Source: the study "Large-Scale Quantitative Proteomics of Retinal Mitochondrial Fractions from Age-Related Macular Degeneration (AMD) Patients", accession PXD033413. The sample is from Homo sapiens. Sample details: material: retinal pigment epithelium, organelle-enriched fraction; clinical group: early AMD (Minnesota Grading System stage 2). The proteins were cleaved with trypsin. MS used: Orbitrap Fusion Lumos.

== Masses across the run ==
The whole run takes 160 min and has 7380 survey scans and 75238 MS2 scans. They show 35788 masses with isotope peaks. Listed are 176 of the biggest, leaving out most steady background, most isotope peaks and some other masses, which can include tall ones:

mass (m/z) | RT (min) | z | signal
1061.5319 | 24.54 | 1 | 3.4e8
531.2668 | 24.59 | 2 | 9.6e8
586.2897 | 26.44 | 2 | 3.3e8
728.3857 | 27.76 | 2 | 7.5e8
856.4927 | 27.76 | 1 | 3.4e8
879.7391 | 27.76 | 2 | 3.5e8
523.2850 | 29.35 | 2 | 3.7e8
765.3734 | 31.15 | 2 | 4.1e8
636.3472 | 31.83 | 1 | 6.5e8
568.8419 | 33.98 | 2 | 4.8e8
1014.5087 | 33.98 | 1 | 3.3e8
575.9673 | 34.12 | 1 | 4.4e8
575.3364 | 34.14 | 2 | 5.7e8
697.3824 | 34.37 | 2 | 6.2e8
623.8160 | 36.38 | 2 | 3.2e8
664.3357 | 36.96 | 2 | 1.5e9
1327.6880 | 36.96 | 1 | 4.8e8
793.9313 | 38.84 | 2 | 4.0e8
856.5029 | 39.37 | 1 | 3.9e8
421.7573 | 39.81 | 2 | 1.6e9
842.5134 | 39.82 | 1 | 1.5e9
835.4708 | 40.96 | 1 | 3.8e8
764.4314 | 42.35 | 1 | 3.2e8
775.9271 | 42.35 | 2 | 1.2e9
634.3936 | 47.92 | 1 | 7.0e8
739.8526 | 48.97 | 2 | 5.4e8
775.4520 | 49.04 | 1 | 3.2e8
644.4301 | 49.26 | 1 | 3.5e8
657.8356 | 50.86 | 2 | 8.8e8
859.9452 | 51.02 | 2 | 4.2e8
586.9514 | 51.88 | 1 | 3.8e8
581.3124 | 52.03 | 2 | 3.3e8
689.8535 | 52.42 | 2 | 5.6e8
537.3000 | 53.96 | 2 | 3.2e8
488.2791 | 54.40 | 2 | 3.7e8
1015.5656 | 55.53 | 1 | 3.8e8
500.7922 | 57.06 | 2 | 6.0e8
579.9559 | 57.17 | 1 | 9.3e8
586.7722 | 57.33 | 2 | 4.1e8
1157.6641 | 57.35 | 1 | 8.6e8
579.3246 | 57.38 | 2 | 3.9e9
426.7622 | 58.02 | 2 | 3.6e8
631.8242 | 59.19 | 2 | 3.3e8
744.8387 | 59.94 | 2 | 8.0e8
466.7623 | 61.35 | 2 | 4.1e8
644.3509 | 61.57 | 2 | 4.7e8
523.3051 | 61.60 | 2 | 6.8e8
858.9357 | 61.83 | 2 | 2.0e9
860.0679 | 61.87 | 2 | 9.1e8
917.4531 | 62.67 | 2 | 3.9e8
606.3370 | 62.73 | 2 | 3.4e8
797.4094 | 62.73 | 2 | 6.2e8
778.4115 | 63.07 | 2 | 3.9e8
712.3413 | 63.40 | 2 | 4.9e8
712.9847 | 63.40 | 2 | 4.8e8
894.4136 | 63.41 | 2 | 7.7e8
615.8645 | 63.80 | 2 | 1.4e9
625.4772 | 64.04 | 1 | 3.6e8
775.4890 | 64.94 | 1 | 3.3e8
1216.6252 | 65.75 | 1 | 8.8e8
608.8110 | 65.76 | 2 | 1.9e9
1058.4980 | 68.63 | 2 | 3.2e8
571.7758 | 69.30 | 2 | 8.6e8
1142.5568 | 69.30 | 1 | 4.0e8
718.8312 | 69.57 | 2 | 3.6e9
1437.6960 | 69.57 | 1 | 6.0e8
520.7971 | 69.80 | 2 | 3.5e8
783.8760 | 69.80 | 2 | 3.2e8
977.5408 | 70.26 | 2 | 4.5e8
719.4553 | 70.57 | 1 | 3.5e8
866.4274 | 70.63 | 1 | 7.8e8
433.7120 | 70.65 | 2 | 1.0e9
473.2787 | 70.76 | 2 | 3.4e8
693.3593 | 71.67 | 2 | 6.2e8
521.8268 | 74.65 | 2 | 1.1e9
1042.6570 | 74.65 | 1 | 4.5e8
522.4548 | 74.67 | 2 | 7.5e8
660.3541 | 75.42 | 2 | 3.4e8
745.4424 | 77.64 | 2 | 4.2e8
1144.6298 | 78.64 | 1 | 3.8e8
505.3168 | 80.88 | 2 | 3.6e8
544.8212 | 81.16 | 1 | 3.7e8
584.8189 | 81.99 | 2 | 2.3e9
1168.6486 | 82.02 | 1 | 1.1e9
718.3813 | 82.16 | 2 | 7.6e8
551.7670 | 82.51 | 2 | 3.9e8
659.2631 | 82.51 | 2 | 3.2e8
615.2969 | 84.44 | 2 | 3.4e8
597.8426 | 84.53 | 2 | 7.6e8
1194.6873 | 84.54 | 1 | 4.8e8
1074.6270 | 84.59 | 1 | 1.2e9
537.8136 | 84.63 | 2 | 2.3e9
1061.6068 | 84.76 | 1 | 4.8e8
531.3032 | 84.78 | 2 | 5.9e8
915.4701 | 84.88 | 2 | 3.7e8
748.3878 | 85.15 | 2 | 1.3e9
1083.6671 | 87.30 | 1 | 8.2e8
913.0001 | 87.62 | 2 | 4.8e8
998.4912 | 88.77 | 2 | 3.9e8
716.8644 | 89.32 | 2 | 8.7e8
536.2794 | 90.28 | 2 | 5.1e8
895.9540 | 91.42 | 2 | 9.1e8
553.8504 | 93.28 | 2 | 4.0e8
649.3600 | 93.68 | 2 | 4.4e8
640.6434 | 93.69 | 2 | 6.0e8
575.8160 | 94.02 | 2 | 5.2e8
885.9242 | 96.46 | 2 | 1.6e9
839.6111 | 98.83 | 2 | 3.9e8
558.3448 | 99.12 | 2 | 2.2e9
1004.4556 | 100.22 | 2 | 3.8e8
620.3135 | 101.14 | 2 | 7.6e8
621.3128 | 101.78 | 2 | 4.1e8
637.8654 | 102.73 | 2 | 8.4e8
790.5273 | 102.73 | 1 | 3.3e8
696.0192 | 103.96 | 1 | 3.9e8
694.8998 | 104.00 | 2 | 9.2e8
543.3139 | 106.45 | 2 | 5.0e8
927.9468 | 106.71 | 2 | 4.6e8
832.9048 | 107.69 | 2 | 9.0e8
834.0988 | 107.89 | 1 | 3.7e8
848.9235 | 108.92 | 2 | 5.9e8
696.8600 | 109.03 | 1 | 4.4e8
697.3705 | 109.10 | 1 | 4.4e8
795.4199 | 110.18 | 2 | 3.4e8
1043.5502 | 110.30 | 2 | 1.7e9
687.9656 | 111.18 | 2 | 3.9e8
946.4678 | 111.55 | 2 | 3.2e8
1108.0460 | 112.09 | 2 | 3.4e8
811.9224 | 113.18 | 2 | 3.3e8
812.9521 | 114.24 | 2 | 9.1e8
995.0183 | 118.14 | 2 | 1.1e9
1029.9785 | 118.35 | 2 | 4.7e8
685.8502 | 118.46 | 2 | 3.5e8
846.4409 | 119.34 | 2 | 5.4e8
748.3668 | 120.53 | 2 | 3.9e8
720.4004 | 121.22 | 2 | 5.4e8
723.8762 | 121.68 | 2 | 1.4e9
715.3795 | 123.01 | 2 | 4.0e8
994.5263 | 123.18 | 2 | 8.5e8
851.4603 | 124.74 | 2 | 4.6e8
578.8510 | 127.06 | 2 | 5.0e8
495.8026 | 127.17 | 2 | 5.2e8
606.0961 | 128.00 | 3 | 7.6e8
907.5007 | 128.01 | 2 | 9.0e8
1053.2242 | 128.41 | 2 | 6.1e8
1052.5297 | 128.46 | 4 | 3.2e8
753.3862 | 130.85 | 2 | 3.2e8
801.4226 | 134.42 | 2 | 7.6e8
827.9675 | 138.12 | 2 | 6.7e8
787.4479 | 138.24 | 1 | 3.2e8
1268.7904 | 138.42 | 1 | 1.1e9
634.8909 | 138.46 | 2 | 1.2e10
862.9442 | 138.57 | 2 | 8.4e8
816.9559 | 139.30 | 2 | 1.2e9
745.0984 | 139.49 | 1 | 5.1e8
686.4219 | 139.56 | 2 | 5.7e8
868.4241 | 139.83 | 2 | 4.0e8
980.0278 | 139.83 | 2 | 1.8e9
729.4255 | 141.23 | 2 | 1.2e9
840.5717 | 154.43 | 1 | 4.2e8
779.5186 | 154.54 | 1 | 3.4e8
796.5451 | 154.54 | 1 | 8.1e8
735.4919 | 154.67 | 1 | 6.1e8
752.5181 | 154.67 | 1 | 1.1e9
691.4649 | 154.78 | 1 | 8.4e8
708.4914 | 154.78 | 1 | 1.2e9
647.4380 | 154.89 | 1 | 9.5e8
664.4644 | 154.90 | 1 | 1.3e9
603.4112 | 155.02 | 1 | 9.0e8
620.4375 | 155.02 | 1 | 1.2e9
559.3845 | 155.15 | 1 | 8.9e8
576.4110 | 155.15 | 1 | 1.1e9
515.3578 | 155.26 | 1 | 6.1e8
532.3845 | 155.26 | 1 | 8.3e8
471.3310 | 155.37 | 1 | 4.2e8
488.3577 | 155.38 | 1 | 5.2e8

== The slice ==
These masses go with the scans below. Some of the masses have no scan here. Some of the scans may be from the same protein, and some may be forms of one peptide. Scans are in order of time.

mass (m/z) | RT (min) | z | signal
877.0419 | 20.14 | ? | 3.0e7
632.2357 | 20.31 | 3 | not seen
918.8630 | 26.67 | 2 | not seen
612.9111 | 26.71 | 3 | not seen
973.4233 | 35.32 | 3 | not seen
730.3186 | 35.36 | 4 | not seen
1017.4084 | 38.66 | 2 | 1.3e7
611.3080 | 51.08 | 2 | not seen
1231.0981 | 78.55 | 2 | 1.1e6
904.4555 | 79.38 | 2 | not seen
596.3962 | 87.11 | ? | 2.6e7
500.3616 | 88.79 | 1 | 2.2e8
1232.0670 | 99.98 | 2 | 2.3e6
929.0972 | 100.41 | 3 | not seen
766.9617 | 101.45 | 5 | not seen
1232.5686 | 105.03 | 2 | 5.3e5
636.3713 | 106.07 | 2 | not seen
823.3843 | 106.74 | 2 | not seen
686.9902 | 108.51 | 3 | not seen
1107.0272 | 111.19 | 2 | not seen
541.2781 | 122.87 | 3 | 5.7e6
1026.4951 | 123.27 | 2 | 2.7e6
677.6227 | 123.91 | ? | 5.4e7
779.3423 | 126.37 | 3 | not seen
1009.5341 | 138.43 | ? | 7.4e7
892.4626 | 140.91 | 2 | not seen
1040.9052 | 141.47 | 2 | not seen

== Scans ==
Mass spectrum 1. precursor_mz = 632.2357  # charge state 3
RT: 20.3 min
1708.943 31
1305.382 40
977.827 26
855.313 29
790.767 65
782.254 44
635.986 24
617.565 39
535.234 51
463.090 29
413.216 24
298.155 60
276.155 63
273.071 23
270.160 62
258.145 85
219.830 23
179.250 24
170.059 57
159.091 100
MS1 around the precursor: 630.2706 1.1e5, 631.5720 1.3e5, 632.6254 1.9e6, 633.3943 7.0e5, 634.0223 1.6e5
What it could be:
- WKC[Carbamidomethyl]DGDHDC[Carbamidomethyl]ADGSDEK - low, 60%
Identified fragments: 159.091 [Imm-W] | 258.145 [y2-H2O] | 276.155 [y2] | 298.155 [b2-NH3] | 535.234 [y5] | 782.254 [y14-NH3²⁺] | 790.767 [y14²⁺]

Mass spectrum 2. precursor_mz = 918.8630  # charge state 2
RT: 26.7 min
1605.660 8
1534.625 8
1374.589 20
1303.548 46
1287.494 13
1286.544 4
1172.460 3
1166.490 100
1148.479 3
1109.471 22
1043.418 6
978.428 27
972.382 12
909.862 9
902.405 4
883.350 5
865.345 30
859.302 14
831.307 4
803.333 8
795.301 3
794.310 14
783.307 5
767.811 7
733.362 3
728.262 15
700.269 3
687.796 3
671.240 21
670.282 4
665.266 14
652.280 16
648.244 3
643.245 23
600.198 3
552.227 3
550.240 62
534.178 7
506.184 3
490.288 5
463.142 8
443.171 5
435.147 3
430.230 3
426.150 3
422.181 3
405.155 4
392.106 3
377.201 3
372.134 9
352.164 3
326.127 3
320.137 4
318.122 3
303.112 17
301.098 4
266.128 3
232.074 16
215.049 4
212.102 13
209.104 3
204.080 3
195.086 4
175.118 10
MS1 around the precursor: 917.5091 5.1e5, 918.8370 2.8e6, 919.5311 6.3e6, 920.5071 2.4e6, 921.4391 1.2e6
What it could be:
- AC[Carbamidomethyl]AC[Carbamidomethyl]AHGMLAEDGASC[Carbamidomethyl]R - very high, 99%
Identified fragments: 175.118 [y1] | 195.086 [HG internal] | 204.080 [a2] | 209.104 [AH internal] | 232.074 [b2] | 303.112 [b3] | 318.122 [y2-NH3] | 326.127 [HGM internal] | 392.106 [C[Carbamidomethyl]AC[Carbamidomethyl] internal] | 405.155 [y3-NH3] | 422.181 [y3] | 435.147 [a4] | 463.142 [b4] | 506.184 [a5] | 534.178 [b5] | 550.240 [y5] | 643.245 [a6] | 648.244 [y6-NH3] | 652.280 [y12²⁺] | 665.266 [y6] | 671.240 [b6] | 687.796 [y13²⁺] | 700.269 [a7] | 728.262 [b7] | 767.811 [y14²⁺] | 794.310 [y7] | 803.333 [y15²⁺] | 831.307 [a8] | 859.302 [b8] | 865.345 [y8] | 883.350 [y16²⁺] | 909.862 [prec-H2O²⁺] | 972.382 [b9] | 978.428 [y9] | 1043.418 [b10] | 1109.471 [y10] | 1148.479 [y11-H2O] | 1166.490 [y11] | 1172.460 [b11] | 1287.494 [b12] | 1303.548 [y12] | 1374.589 [y13] | 1534.625 [y14] | 1605.660 [y15]

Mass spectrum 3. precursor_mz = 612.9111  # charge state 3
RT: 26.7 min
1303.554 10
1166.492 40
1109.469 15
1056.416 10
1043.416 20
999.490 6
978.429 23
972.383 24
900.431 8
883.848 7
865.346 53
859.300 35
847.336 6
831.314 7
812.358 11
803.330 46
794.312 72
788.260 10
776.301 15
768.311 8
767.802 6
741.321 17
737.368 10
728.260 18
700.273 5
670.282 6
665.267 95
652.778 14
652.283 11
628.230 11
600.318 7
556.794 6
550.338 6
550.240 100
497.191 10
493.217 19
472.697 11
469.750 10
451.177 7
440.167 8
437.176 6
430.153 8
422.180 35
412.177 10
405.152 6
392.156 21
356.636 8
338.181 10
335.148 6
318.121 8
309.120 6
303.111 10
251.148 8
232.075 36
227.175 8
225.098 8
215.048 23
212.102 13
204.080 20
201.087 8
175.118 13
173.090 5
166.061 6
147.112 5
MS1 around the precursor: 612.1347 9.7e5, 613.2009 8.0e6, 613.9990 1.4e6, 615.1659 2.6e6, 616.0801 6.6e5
Same neutral mass as scan 2, in a different charge state and at about the same time. The peaks in common include scan 2's y7, y8, y9, y10, y11, y12, y12²⁺ and y15²⁺.
What it could be:
- AC[Carbamidomethyl]AC[Carbamidomethyl]AHGMLAEDGASC[Carbamidomethyl]R - very high, 99%
Identified fragments: 173.090 [AE-CO internal] | 175.118 [y1] | 201.087 [AE internal] | 204.080 [a2] | 232.075 [b2] | 303.111 [b3] | 318.121 [y2-NH3] | 335.148 [y2] | 405.152 [y3-NH3] | 422.180 [y3] | 430.153 [b8²⁺] | 440.167 [AC[Carbamidomethyl]AH internal] | 493.217 [y4] | 550.240 [y5] | 652.283 [y12²⁺] | 665.267 [y6] | 728.260 [b7] | 776.301 [y7-H2O] | 794.312 [y7] | 803.330 [y15²⁺] | 847.336 [y8-H2O] | 859.300 [b8] | 865.346 [y8] | 972.383 [b9] | 978.429 [y9] | 1043.416 [b10] | 1109.469 [y10] | 1166.492 [y11] | 1303.554 [y12]

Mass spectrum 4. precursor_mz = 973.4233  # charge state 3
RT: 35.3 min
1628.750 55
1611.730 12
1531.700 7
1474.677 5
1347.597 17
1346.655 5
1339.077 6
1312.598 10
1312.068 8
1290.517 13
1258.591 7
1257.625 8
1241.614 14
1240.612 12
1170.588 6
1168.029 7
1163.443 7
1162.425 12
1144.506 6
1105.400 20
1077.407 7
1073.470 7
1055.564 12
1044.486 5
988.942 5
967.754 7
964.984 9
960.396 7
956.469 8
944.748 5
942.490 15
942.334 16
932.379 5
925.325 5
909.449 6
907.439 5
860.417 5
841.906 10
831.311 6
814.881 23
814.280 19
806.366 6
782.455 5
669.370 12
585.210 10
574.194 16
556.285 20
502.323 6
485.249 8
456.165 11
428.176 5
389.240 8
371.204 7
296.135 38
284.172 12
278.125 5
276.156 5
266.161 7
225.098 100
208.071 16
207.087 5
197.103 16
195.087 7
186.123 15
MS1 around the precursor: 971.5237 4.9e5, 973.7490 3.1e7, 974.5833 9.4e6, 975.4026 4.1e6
What it could be:
- SHAC[Carbamidomethyl]ENDQYGKPGGC[Carbamidomethyl]SDIC[Carbamidomethyl]LLANSHK - very high, 99%
Identified fragments: 186.123 [GK internal] | 197.103 [a2] | 207.087 [b2-H2O] | 225.098 [b2] | 266.161 [y2-H2O] | 278.125 [b3-H2O] | 284.172 [y2] | 296.135 [b3] | 371.204 [y3] | 456.165 [b4] | 485.249 [y4] | 556.285 [y5] | 574.194 [PGGC[Carbamidomethyl]SD internal] | 585.210 [b5] | 669.370 [y6] | 782.455 [y7] | 806.366 [y15-NH3²⁺] | 814.280 [b7] | 814.881 [y15²⁺] | 907.439 [y17²⁺] | 942.334 [b8] | 942.490 [y8] | 967.754 [prec-NH3³⁺] | 1044.486 [y19-NH3²⁺] | 1055.564 [y9] | 1077.407 [a9] | 1105.400 [b9] | 1162.425 [b10] | 1170.588 [y10] | 1240.612 [y11-NH3] | 1241.614 [y11-NH3 isotope] | 1257.625 [y11] | 1290.517 [b11] | 1312.068 [y23²⁺] | 1339.077 [y24-NH3²⁺] | 1347.597 [y24²⁺] | 1474.677 [y13] | 1531.700 [y14] | 1611.730 [y15-NH3] | 1628.750 [y15]

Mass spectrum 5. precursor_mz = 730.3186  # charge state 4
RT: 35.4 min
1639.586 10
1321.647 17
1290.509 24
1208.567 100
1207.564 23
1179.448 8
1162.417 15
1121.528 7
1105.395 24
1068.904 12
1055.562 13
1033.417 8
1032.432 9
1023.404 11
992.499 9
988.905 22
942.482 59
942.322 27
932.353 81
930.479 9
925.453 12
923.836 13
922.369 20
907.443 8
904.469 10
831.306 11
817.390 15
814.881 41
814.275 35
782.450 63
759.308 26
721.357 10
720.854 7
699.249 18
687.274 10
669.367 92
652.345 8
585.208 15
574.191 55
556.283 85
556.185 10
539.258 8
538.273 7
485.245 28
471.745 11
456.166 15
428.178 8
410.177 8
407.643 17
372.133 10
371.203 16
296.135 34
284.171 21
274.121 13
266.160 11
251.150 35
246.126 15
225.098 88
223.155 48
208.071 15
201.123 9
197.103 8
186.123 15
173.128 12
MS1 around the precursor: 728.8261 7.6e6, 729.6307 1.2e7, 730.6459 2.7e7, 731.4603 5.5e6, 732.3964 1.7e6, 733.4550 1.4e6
The same neutral mass as scan 4, at another charge and at about the same time. The peaks in common include that scan's y4, y5, y6, y7, y8, y9, y15²⁺ and y17²⁺.
What it could be:
- SHAC[Carbamidomethyl]ENDQYGKPGGC[Carbamidomethyl]SDIC[Carbamidomethyl]LLANSHK - very high, 99%
Identified fragments: 186.123 [GK internal] | 197.103 [a2] | 225.098 [b2] | 246.126 [IC[Carbamidomethyl]-CO internal] | 266.160 [y2-H2O] | 274.121 [IC[Carbamidomethyl] internal] | 284.171 [y2] | 296.135 [b3] | 371.203 [y3] | 372.133 [PGGC[Carbamidomethyl] internal] | 407.643 [b7²⁺] | 410.177 [ANSH internal] | 456.166 [b4] | 471.745 [y8²⁺] | 485.245 [y4] | 538.273 [y5-H2O] | 539.258 [y5-NH3] | 556.283 [y5] | 574.191 [PGGC[Carbamidomethyl]SD internal] | 585.208 [b5] | 652.345 [y6-NH3] | 669.367 [y6] | 699.249 [b6] | 782.450 [y7] | 814.275 [b7] | 814.881 [y15²⁺] | 907.443 [y17²⁺] | 923.836 [b17-NH3²⁺] | 925.453 [y8-NH3] | 932.353 [b17²⁺] | 942.482 [y8] | 988.905 [b18²⁺] | 1055.562 [y9] | 1068.904 [b19²⁺] | 1105.395 [b9] | 1162.417 [b10] | 1290.509 [b11]

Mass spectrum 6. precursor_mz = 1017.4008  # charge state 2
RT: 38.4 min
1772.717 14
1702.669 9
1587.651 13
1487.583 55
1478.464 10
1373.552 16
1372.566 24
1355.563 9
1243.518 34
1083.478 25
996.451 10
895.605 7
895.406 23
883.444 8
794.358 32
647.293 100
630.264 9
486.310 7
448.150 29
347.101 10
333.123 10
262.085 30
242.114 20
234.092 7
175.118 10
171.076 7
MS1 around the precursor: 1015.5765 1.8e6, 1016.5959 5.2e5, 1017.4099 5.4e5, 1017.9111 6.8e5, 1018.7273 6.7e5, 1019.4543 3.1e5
What it could be:
- TC[Carbamidomethyl]ADVDEC[Carbamidomethyl]STTFPC[Carbamidomethyl]SQR - very high, 99%
Identified fragments: 175.118 [y1] | 234.092 [a2] | 262.085 [b2] | 333.123 [b3] | 347.101 [C[Carbamidomethyl]AD internal] | 448.150 [b4] | 630.264 [y5-NH3] | 647.293 [y5] | 794.358 [y6] | 895.406 [y7] | 996.451 [y8] | 1083.478 [y9] | 1243.518 [y10] | 1372.566 [y11] | 1487.583 [y12] | 1772.717 [y15]

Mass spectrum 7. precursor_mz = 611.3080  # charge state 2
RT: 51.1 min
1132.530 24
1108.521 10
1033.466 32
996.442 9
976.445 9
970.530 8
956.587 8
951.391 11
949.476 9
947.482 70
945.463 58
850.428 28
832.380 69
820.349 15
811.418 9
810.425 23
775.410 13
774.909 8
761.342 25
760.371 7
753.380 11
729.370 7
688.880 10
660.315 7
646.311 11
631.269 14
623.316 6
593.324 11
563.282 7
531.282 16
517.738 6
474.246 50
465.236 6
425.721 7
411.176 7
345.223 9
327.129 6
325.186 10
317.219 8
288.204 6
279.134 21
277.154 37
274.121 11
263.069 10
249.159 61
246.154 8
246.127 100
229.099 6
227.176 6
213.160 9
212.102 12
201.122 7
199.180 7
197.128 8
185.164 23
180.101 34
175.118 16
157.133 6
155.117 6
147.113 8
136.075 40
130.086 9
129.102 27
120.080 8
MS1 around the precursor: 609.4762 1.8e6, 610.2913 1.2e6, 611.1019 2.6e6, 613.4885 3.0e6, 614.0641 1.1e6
What it could be:
- LYIADDNEIR - very high, 99%
Identified fragments: 136.075 [Imm-Y] | 175.118 [y1] | 249.159 [a2] | 277.154 [b2] | 288.204 [y2] | 531.282 [y4] | 646.311 [y5] | 761.342 [y6] | 832.380 [y7] | 945.463 [y8] | 1108.521 [y9]

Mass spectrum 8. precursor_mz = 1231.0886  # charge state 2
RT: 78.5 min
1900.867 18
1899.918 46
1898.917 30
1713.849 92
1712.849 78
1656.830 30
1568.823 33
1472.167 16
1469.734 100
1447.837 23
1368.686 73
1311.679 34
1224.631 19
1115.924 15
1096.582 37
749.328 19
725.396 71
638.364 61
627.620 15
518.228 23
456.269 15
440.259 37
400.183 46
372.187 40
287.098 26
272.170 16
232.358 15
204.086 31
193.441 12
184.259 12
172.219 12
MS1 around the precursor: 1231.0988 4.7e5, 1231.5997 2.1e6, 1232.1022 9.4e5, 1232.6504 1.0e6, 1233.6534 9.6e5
What it could be:
- GDNLYWGSVTGSQSNAVSPTPAPR - very high, 99%
Identified fragments: 272.170 [y2] | 287.098 [b3] | 372.187 [a4] | 400.183 [b4] | 440.259 [y4] | 638.364 [y6] | 725.396 [y7] | 749.328 [b6] | 1096.582 [y11] | 1224.631 [y12] | 1311.679 [y13] | 1368.686 [y14] | 1469.734 [y15] | 1568.823 [y16] | 1712.849 [y18] | 1713.849 [y18 isotope] | 1898.917 [y19] | 1899.918 [y19 isotope]

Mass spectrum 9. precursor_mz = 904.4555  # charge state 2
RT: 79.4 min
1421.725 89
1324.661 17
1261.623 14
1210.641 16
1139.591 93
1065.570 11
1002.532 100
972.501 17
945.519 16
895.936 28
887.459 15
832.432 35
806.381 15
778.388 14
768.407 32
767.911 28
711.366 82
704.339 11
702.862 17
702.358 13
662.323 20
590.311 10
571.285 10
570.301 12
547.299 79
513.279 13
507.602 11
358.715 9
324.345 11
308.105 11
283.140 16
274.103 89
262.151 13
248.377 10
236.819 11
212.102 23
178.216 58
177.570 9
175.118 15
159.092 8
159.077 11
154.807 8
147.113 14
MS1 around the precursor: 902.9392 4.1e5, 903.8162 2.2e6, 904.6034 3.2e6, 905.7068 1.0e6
What it could be:
- SADLPNAHGLAVDWVSR - very high, 99%
Identified fragments: 159.077 [b2] | 159.092 [Imm-W] | 175.118 [y1] | 212.102 [PN internal] | 262.151 [y2] | 274.103 [b3] | 283.140 [PNA internal] | 547.299 [y4] | 570.301 [y10²⁺] | 662.323 [y5] | 702.358 [y13-H2O²⁺] | 702.862 [y13-NH3²⁺] | 711.366 [y13²⁺] | 767.911 [y14²⁺] | 768.407 [y14²⁺ isotope] | 778.388 [a8] | 806.381 [b8] | 832.432 [y7] | 895.936 [prec-NH3²⁺] | 945.519 [y8] | 1002.532 [y9] | 1139.591 [y10] | 1210.641 [y11] | 1261.623 [b13] | 1324.661 [y12] | 1421.725 [y13]

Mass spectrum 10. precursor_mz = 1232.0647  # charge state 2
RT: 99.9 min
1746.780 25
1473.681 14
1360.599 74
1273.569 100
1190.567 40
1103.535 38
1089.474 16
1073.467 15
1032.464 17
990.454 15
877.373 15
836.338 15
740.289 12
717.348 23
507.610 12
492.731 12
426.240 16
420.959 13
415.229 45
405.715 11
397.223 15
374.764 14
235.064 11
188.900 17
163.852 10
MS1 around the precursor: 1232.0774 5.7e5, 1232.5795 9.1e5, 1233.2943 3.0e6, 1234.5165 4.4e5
What it could be:
- KC[Carbamidomethyl]EWLC[Carbamidomethyl]LLSPSGPVC[Carbamidomethyl]TC[Carbamidomethyl]PNGK - very high, 99%
Identified fragments: 415.229 [y4] | 717.348 [b5] | 836.338 [y7] | 877.373 [b6] | 990.454 [b7] | 1032.464 [y9] | 1073.467 [b18²⁺] | 1089.474 [y10] | 1103.535 [b8] | 1190.567 [b9] | 1273.569 [y12] | 1360.599 [y13] | 1473.681 [y14] | 1746.780 [y16]

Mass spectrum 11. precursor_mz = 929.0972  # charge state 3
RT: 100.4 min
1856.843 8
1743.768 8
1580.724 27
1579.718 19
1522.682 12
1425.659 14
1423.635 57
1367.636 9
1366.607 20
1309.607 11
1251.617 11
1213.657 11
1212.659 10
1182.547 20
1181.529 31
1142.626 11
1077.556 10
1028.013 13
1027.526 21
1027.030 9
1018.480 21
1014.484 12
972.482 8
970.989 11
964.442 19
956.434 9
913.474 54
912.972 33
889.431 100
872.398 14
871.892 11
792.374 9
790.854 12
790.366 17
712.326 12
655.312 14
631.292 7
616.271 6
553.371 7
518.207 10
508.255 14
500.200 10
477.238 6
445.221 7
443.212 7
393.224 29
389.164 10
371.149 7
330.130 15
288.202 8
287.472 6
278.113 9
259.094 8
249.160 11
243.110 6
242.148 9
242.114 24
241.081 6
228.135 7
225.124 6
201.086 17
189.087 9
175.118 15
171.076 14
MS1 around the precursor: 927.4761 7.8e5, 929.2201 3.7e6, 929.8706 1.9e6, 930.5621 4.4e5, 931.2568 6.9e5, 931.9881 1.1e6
What it could be:
- STAEELQVANYGVGGQYEPHFDFAR - very high, 99%
Identified fragments: 171.076 [b2-H2O] | 175.118 [y1] | 189.087 [b2] | 201.086 [AE internal] | 228.135 [QV internal] | 241.081 [EE-H2O internal] | 242.114 [b3-H2O] | 242.148 [LQ internal] | 243.110 [GGQ internal] | 259.094 [EE internal] | 278.113 [NY internal] | 330.130 [AEE internal] | 371.149 [b4-H2O] | 389.164 [b4] | 393.224 [y3] | 443.212 [AEEL internal] | 445.221 [y7²⁺] | 500.200 [b5-H2O] | 508.255 [y4] | 518.207 [b5] | 631.292 [b6] | 655.312 [y5] | 712.326 [y12²⁺] | 790.366 [y14²⁺] | 792.374 [y6] | 871.892 [y15²⁺] | 872.398 [y7-NH3] | 889.431 [y7] | 964.442 [y17²⁺] | 1018.480 [y8] | 1181.529 [y9] | 1309.607 [y10] | 1366.607 [y11] | 1423.635 [y12] | 1522.682 [y13] | 1579.718 [y14] | 1580.724 [y14 isotope] | 1856.843 [y16]

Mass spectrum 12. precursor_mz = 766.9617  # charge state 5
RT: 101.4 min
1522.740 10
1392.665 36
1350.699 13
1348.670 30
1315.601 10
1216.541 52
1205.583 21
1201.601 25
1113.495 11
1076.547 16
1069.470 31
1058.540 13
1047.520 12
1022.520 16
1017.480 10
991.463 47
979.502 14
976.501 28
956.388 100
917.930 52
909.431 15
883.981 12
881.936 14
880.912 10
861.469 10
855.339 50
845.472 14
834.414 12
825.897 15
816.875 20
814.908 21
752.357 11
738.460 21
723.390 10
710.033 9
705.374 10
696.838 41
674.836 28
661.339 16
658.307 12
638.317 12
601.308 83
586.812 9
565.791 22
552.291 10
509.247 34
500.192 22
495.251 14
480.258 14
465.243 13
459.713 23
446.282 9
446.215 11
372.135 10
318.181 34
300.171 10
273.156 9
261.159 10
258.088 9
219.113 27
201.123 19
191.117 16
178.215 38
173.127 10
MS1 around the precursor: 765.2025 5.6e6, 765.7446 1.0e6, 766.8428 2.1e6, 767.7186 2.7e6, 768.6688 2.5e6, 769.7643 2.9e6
What it could be: not identified

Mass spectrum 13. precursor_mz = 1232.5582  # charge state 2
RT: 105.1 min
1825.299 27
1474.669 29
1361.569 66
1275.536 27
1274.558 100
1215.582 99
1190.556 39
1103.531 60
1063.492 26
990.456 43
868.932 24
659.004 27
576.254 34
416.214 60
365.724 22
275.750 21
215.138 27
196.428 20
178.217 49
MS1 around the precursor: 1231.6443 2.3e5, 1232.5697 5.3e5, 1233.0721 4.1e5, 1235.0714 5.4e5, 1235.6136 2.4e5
Relative to scan 10, the neutral mass is about 0.99 Da heavier. Recurring here: that scan's b7, b8 and b9. Moved by the same mass: that scan's y4 to 416.214, y12 to 1274.558, y13 to 1361.569, y14 to 1474.669.
What it could be:
- KC[Carbamidomethyl]EWLC[Carbamidomethyl]LLSPSGPVC[Carbamidomethyl]TC[Carbamidomethyl]PN[Deamidated]GK - moderate, 70%
Identified fragments: 416.214 [y4] | 576.254 [y5] | 990.456 [b7] | 1103.531 [b8] | 1190.556 [b9] | 1274.558 [y12] | 1361.569 [y13] | 1474.669 [y14]

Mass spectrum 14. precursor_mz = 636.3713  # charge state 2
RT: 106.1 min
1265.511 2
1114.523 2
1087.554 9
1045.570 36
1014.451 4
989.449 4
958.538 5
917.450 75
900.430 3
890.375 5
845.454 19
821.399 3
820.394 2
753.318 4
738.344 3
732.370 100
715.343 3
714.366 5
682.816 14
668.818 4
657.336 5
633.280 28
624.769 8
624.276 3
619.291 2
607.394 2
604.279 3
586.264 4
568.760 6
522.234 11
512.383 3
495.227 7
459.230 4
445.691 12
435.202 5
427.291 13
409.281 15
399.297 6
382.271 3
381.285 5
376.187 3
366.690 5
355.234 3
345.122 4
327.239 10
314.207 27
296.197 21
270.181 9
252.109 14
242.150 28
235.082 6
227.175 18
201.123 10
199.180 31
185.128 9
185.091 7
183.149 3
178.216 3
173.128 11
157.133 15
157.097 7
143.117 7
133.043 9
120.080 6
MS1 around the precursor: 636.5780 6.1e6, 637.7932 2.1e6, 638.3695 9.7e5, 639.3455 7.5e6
What it could be:
- LLSLLPLSC[Carbamidomethyl]QK - very high, 99%
Identified fragments: 133.043 [Imm-C(cam)] | 173.128 [LS-CO internal] | 199.180 [a2] | 201.123 [LS internal] | 227.175 [b2] | 296.197 [b3-H2O] | 314.207 [b3] | 366.690 [y6²⁺] | 399.297 [a4] | 409.281 [b4-H2O] | 427.291 [b4] | 435.202 [y3] | 522.234 [y4] | 586.264 [PLSC[Carbamidomethyl]Q internal] | 714.366 [y6-H2O] | 715.343 [y6-NH3] | 732.370 [y6] | 845.454 [y7] | 958.538 [y8] | 1045.570 [y9]

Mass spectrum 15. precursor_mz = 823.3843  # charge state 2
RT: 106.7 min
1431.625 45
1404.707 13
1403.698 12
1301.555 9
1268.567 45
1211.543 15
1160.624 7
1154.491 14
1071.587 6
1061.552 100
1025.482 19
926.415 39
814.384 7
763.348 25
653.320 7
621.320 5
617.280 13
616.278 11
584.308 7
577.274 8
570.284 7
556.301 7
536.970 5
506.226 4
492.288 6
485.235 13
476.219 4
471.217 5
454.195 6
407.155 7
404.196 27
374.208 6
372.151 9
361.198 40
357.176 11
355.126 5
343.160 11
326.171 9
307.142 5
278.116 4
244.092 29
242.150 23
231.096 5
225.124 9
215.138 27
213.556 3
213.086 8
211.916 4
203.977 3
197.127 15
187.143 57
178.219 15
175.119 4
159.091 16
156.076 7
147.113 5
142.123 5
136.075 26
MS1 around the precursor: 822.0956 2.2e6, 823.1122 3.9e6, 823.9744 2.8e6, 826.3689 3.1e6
What it could be:
- TLYGGEVYWTDWR - very high, 99%
Identified fragments: 136.075 [Imm-Y] | 159.091 [Imm-W] | 175.119 [y1] | 187.143 [a2] | 197.127 [b2-H2O] | 215.138 [b2] | 244.092 [GGE internal] | 343.160 [GGEV internal] | 361.198 [y2] | 407.155 [YGGE internal] | 476.219 [y3] | 577.274 [y4] | 763.348 [y5] | 814.384 [prec-H2O²⁺] | 926.415 [y6] | 1025.482 [y7] | 1211.543 [y9] | 1268.567 [y10] | 1431.625 [y11]

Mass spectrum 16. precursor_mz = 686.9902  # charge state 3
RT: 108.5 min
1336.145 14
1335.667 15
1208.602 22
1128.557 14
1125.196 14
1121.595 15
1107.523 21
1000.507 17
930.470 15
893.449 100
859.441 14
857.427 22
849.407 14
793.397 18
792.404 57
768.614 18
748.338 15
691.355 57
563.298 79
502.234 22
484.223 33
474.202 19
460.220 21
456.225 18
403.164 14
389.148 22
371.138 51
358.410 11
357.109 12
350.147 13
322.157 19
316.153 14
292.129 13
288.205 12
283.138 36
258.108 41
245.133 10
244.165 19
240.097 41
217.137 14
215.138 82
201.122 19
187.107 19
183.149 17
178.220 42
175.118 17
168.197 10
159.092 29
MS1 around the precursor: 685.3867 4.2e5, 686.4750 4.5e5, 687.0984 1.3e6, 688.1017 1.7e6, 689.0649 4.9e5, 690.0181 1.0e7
What it could be:
- EQMIYWTDVTTQGSMIR - very high, 99%
Identified fragments: 159.092 [Imm-W] | 175.118 [y1] | 201.122 [VT internal] | 217.137 [MI-CO internal] | 240.097 [b2-H2O] | 245.133 [MI internal] | 258.108 [b2] | 288.205 [y2] | 316.153 [TDV internal] | 322.157 [YW-CO internal] | 350.147 [YW internal] | 371.138 [b3-H2O] | 389.148 [b3] | 403.164 [WTD internal] | 484.223 [b4-H2O] | 502.234 [b4] | 563.298 [y5] | 691.355 [y6] | 792.404 [y7] | 893.449 [y8] | 1208.602 [y11]

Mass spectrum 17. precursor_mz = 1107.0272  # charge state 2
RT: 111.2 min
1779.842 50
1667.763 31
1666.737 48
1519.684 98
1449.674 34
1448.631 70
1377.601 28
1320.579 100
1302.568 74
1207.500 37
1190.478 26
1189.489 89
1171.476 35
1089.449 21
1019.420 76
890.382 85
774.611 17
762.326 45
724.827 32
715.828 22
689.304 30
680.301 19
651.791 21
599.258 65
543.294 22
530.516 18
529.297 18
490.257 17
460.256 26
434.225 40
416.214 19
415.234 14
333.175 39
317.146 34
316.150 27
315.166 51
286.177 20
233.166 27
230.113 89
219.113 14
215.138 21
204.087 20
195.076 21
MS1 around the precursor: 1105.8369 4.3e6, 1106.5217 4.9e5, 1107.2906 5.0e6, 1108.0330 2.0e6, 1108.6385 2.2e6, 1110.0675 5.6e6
What it could be:
- GQFHEYQESTIGAAFLTQSV - very high, 99%
Identified fragments: 215.138 [TI internal] | 219.113 [AF internal] | 230.113 [TQ internal] | 315.166 [y3-H2O] | 316.150 [y3-NH3] | 317.146 [TQS internal] | 333.175 [y3] | 416.214 [y4-H2O] | 434.225 [y4] | 529.297 [y5-H2O] | 599.258 [b5] | 651.791 [b11-H2O²⁺] | 680.301 [b12-H2O²⁺] | 689.304 [b12²⁺] | 715.828 [b13-H2O²⁺] | 724.827 [b13²⁺] | 762.326 [b6] | 890.382 [b7] | 1019.420 [b8] | 1189.489 [b10-H2O] | 1190.478 [b10-NH3] | 1207.500 [b10] | 1302.568 [b11-H2O] | 1320.579 [b11] | 1377.601 [b12] | 1448.631 [b13] | 1519.684 [b14] | 1666.737 [b15] | 1779.842 [b16]

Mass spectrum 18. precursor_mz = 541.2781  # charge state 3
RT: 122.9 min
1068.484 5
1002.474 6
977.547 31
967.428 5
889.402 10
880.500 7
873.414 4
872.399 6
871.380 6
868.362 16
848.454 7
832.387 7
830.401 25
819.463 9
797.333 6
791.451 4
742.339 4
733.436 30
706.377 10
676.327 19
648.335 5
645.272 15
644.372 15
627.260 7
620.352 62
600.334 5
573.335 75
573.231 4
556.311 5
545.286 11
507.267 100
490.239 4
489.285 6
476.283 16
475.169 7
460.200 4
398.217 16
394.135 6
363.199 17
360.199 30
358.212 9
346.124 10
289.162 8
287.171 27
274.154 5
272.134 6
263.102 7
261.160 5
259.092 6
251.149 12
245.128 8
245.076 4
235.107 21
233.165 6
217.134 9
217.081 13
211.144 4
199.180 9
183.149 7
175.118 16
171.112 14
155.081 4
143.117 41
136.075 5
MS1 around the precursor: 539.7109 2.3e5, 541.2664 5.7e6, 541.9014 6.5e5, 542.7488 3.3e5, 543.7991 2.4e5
What it could be:
- AVTDEEPFLIFANR - very high, 99%
Identified fragments: 143.117 [a2] | 171.112 [b2] | 175.118 [y1] | 217.081 [TD internal] | 217.134 [PF-CO internal] | 233.165 [FL-CO internal] | 245.076 [DE internal] | 245.128 [PF internal] | 259.092 [EE internal] | 261.160 [FL internal] | 272.134 [y2-NH3] | 289.162 [y2] | 346.124 [TDE internal] | 358.212 [PFL internal] | 360.199 [y3] | 475.169 [TDEE internal] | 489.285 [y8²⁺] | 490.239 [y4-NH3] | 507.267 [y4] | 545.286 [y9-NH3²⁺] | 620.352 [y5] | 627.260 [b6-H2O] | 645.272 [b6] | 733.436 [y6] | 742.339 [b7] | 871.380 [b8-H2O] | 880.500 [y7] | 889.402 [b8] | 977.547 [y8] | 1002.474 [b9]

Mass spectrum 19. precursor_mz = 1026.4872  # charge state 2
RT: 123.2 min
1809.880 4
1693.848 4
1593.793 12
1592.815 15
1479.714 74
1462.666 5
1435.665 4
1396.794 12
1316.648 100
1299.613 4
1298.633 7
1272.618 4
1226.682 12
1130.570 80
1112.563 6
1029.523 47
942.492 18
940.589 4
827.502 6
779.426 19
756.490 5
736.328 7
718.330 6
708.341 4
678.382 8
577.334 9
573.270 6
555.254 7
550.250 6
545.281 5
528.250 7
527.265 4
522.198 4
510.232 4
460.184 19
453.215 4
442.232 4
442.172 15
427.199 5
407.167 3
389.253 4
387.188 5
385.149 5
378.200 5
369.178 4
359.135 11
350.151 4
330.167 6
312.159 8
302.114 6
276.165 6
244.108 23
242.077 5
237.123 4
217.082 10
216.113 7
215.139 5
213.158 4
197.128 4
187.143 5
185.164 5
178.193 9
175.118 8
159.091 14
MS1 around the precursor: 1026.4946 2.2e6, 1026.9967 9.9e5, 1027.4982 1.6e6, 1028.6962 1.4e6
What it could be:
- GWDTLYWTSYTTSTITR - very high, 99%
Identified fragments: 159.091 [Imm-W] | 175.118 [y1] | 187.143 [TL-CO internal] | 197.128 [TL-H2O internal] | 215.139 [TL internal] | 216.113 [a2] | 217.082 [DT internal] | 244.108 [b2] | 276.165 [y2] | 302.114 [WD internal] | 312.159 [DTL-H2O internal] | 330.167 [DTL internal] | 350.151 [YW internal] | 359.135 [b3] | 378.200 [TLY internal] | 389.253 [y3] | 442.172 [b4-H2O] | 460.184 [b4] | 555.254 [b5-H2O] | 573.270 [b5] | 577.334 [y5] | 678.382 [y6] | 708.341 [a6] | 718.330 [b6-H2O] | 736.328 [b6] | 779.426 [y7] | 942.492 [y8] | 1029.523 [y9] | 1112.563 [y10-H2O] | 1130.570 [y10] | 1298.633 [y11-H2O] | 1299.613 [y11-NH3] | 1316.648 [y11] | 1462.666 [y12-NH3] | 1479.714 [y12] | 1592.815 [y13] | 1693.848 [y14]

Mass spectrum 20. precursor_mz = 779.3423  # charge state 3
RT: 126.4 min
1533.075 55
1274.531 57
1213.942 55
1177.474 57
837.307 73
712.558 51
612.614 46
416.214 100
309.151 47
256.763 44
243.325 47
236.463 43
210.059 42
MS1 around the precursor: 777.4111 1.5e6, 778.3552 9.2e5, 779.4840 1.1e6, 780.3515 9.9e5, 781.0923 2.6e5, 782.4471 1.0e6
What it could be: unidentified

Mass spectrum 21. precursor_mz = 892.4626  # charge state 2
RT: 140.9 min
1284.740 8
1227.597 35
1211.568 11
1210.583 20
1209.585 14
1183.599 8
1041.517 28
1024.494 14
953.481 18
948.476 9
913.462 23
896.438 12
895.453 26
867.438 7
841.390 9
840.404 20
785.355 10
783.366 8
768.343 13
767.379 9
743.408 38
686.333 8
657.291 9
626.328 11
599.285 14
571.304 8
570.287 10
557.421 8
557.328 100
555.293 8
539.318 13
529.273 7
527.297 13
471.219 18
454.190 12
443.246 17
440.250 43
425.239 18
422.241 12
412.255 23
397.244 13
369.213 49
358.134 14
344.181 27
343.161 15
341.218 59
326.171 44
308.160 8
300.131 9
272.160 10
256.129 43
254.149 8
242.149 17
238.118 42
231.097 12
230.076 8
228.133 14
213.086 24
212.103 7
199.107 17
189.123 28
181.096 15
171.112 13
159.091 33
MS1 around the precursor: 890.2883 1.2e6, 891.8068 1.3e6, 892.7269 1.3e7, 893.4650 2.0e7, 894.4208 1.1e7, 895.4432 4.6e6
What it could be:
- ETLVQDNIQWPTGLAV - very high, 99%
Identified fragments: 159.091 [Imm-W] | 171.112 [y2-H2O] | 181.096 [PT-H2O internal] | 189.123 [y2] | 199.107 [PT internal] | 213.086 [b2-H2O] | 228.133 [VQ internal] | 230.076 [DN internal] | 231.097 [b2] | 238.118 [PTG-H2O internal] | 242.149 [IQ internal] | 254.149 [TGL-H2O internal] | 256.129 [PTG internal] | 272.160 [TGL internal] | 326.171 [b3-H2O] | 341.218 [y4-H2O] | 343.161 [VQD internal] | 344.181 [b3] | 358.134 [QDN internal] | 369.213 [PTGL internal] | 425.239 [b4-H2O] | 440.250 [PTGLA internal] | 443.246 [b4] | 471.219 [QDNI internal] | 539.318 [y6-H2O] | 557.328 [y6] | 571.304 [b5] | 686.333 [b6] | 743.408 [y7] | 895.453 [b8-H2O] | 896.438 [b8-NH3] | 913.462 [b8] | 1024.494 [b9-NH3] | 1041.517 [b9] | 1209.585 [b10-H2O] | 1210.583 [b10-H2O isotope] | 1227.597 [b10]

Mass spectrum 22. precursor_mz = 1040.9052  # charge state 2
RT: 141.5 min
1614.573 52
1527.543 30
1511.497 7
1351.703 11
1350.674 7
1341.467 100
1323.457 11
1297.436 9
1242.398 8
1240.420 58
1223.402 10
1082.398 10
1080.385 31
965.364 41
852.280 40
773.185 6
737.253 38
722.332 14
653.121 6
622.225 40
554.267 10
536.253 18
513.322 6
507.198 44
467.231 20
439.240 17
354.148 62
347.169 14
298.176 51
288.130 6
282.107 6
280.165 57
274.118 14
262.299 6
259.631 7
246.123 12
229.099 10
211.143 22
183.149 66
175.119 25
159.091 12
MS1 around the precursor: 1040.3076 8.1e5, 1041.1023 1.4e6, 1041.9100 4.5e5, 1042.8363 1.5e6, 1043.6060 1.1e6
What it could be:
- C[Pyro-carbamidomethyl]IPISWTC[Carbamidomethyl]DLDDDC[Carbamidomethyl]GDR - moderate, 70%
Identified fragments: 159.091 [Imm-W] | 175.119 [y1] | 183.149 [IP-CO internal] | 211.143 [IP internal] | 229.099 [a2] | 246.123 [SW-CO internal] | 274.118 [SW internal] | 280.165 [PIS-H2O internal] | 298.176 [PIS internal] | 347.169 [y3] | 354.148 [b3] | 439.240 [a4] | 467.231 [b4] | 507.198 [y4] | 536.253 [b5-H2O] | 554.267 [b5] | 622.225 [y5] | 722.332 [b6-H2O] | 737.253 [y6] | 852.280 [y7] | 965.364 [y8] | 1080.385 [y9] | 1223.402 [y10-NH3] | 1240.420 [y10] | 1323.457 [y11-H2O] | 1341.467 [y11] | 1527.543 [y12] | 1614.573 [y13]

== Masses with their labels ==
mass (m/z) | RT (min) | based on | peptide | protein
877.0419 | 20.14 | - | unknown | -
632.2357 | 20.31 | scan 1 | WKC[Carbamidomethyl]DGDHDC[Carbamidomethyl]ADGSDEK (uncertain) | LRP1, if the peptide is right
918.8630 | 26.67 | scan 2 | AC[Carbamidomethyl]AC[Carbamidomethyl]AHGMLAEDGASC[Carbamidomethyl]R | LRP1
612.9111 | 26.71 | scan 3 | AC[Carbamidomethyl]AC[Carbamidomethyl]AHGMLAEDGASC[Carbamidomethyl]R | LRP1
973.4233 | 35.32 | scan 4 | SHAC[Carbamidomethyl]ENDQYGKPGGC[Carbamidomethyl]SDIC[Carbamidomethyl]LLANSHK | LRP1
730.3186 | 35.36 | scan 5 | SHAC[Carbamidomethyl]ENDQYGKPGGC[Carbamidomethyl]SDIC[Carbamidomethyl]LLANSHK | LRP1
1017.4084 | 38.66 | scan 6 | TC[Carbamidomethyl]ADVDEC[Carbamidomethyl]STTFPC[Carbamidomethyl]SQR | LRP1
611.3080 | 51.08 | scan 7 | LYIADDNEIR | LRP1
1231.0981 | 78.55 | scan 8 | GDNLYWGSVTGSQSNAVSPTPAPR | C4B (or a close relative)
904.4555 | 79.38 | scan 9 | SADLPNAHGLAVDWVSR | LRP1
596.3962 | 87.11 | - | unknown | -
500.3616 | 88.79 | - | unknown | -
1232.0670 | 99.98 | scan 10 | KC[Carbamidomethyl]EWLC[Carbamidomethyl]LLSPSGPVC[Carbamidomethyl]TC[Carbamidomethyl]PNGK | LRP1
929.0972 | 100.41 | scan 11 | STAEELQVANYGVGGQYEPHFDFAR | P4HA1
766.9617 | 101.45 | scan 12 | unknown | -
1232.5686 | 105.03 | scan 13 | KC[Carbamidomethyl]EWLC[Carbamidomethyl]LLSPSGPVC[Carbamidomethyl]TC[Carbamidomethyl]PN[Deamidated]GK (uncertain) | LRP1, if the peptide is right
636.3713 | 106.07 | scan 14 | LLSLLPLSC[Carbamidomethyl]QK | SLC5A6
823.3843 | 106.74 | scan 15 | TLYGGEVYWTDWR | LRP1
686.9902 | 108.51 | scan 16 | EQMIYWTDVTTQGSMIR | LRP1
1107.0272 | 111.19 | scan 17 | GQFHEYQESTIGAAFLTQSV | RAB5B
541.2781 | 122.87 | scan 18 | AVTDEEPFLIFANR | LRP1
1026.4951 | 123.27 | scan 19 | GWDTLYWTSYTTSTITR | LRP1
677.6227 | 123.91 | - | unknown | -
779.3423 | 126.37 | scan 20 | unknown | -
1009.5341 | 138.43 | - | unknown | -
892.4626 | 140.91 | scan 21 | ETLVQDNIQWPTGLAV | LRP1
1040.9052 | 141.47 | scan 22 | C[Pyro-carbamidomethyl]IPISWTC[Carbamidomethyl]DLDDDC[Carbamidomethyl]GDR (uncertain) | LRP1, if the peptide is right

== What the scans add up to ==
- Scans 2, 3, 4, 5, 6, 7, 9, 10, 15, 16, 18, 19 and 21: 11 peptides of Prolow-density lipoprotein receptor-related protein 1 (LRP1, Q07954). These scans cover residues 475-500, 1485-1497, 1654-1670, 2179-2195, 2293-2309, 2979-2995, 3023-3036, 3068-3084, 3870-3879, 4037-4052 and 4155-4175 of its 4544 residues. Scans 1, 13 and 22 may belong here too.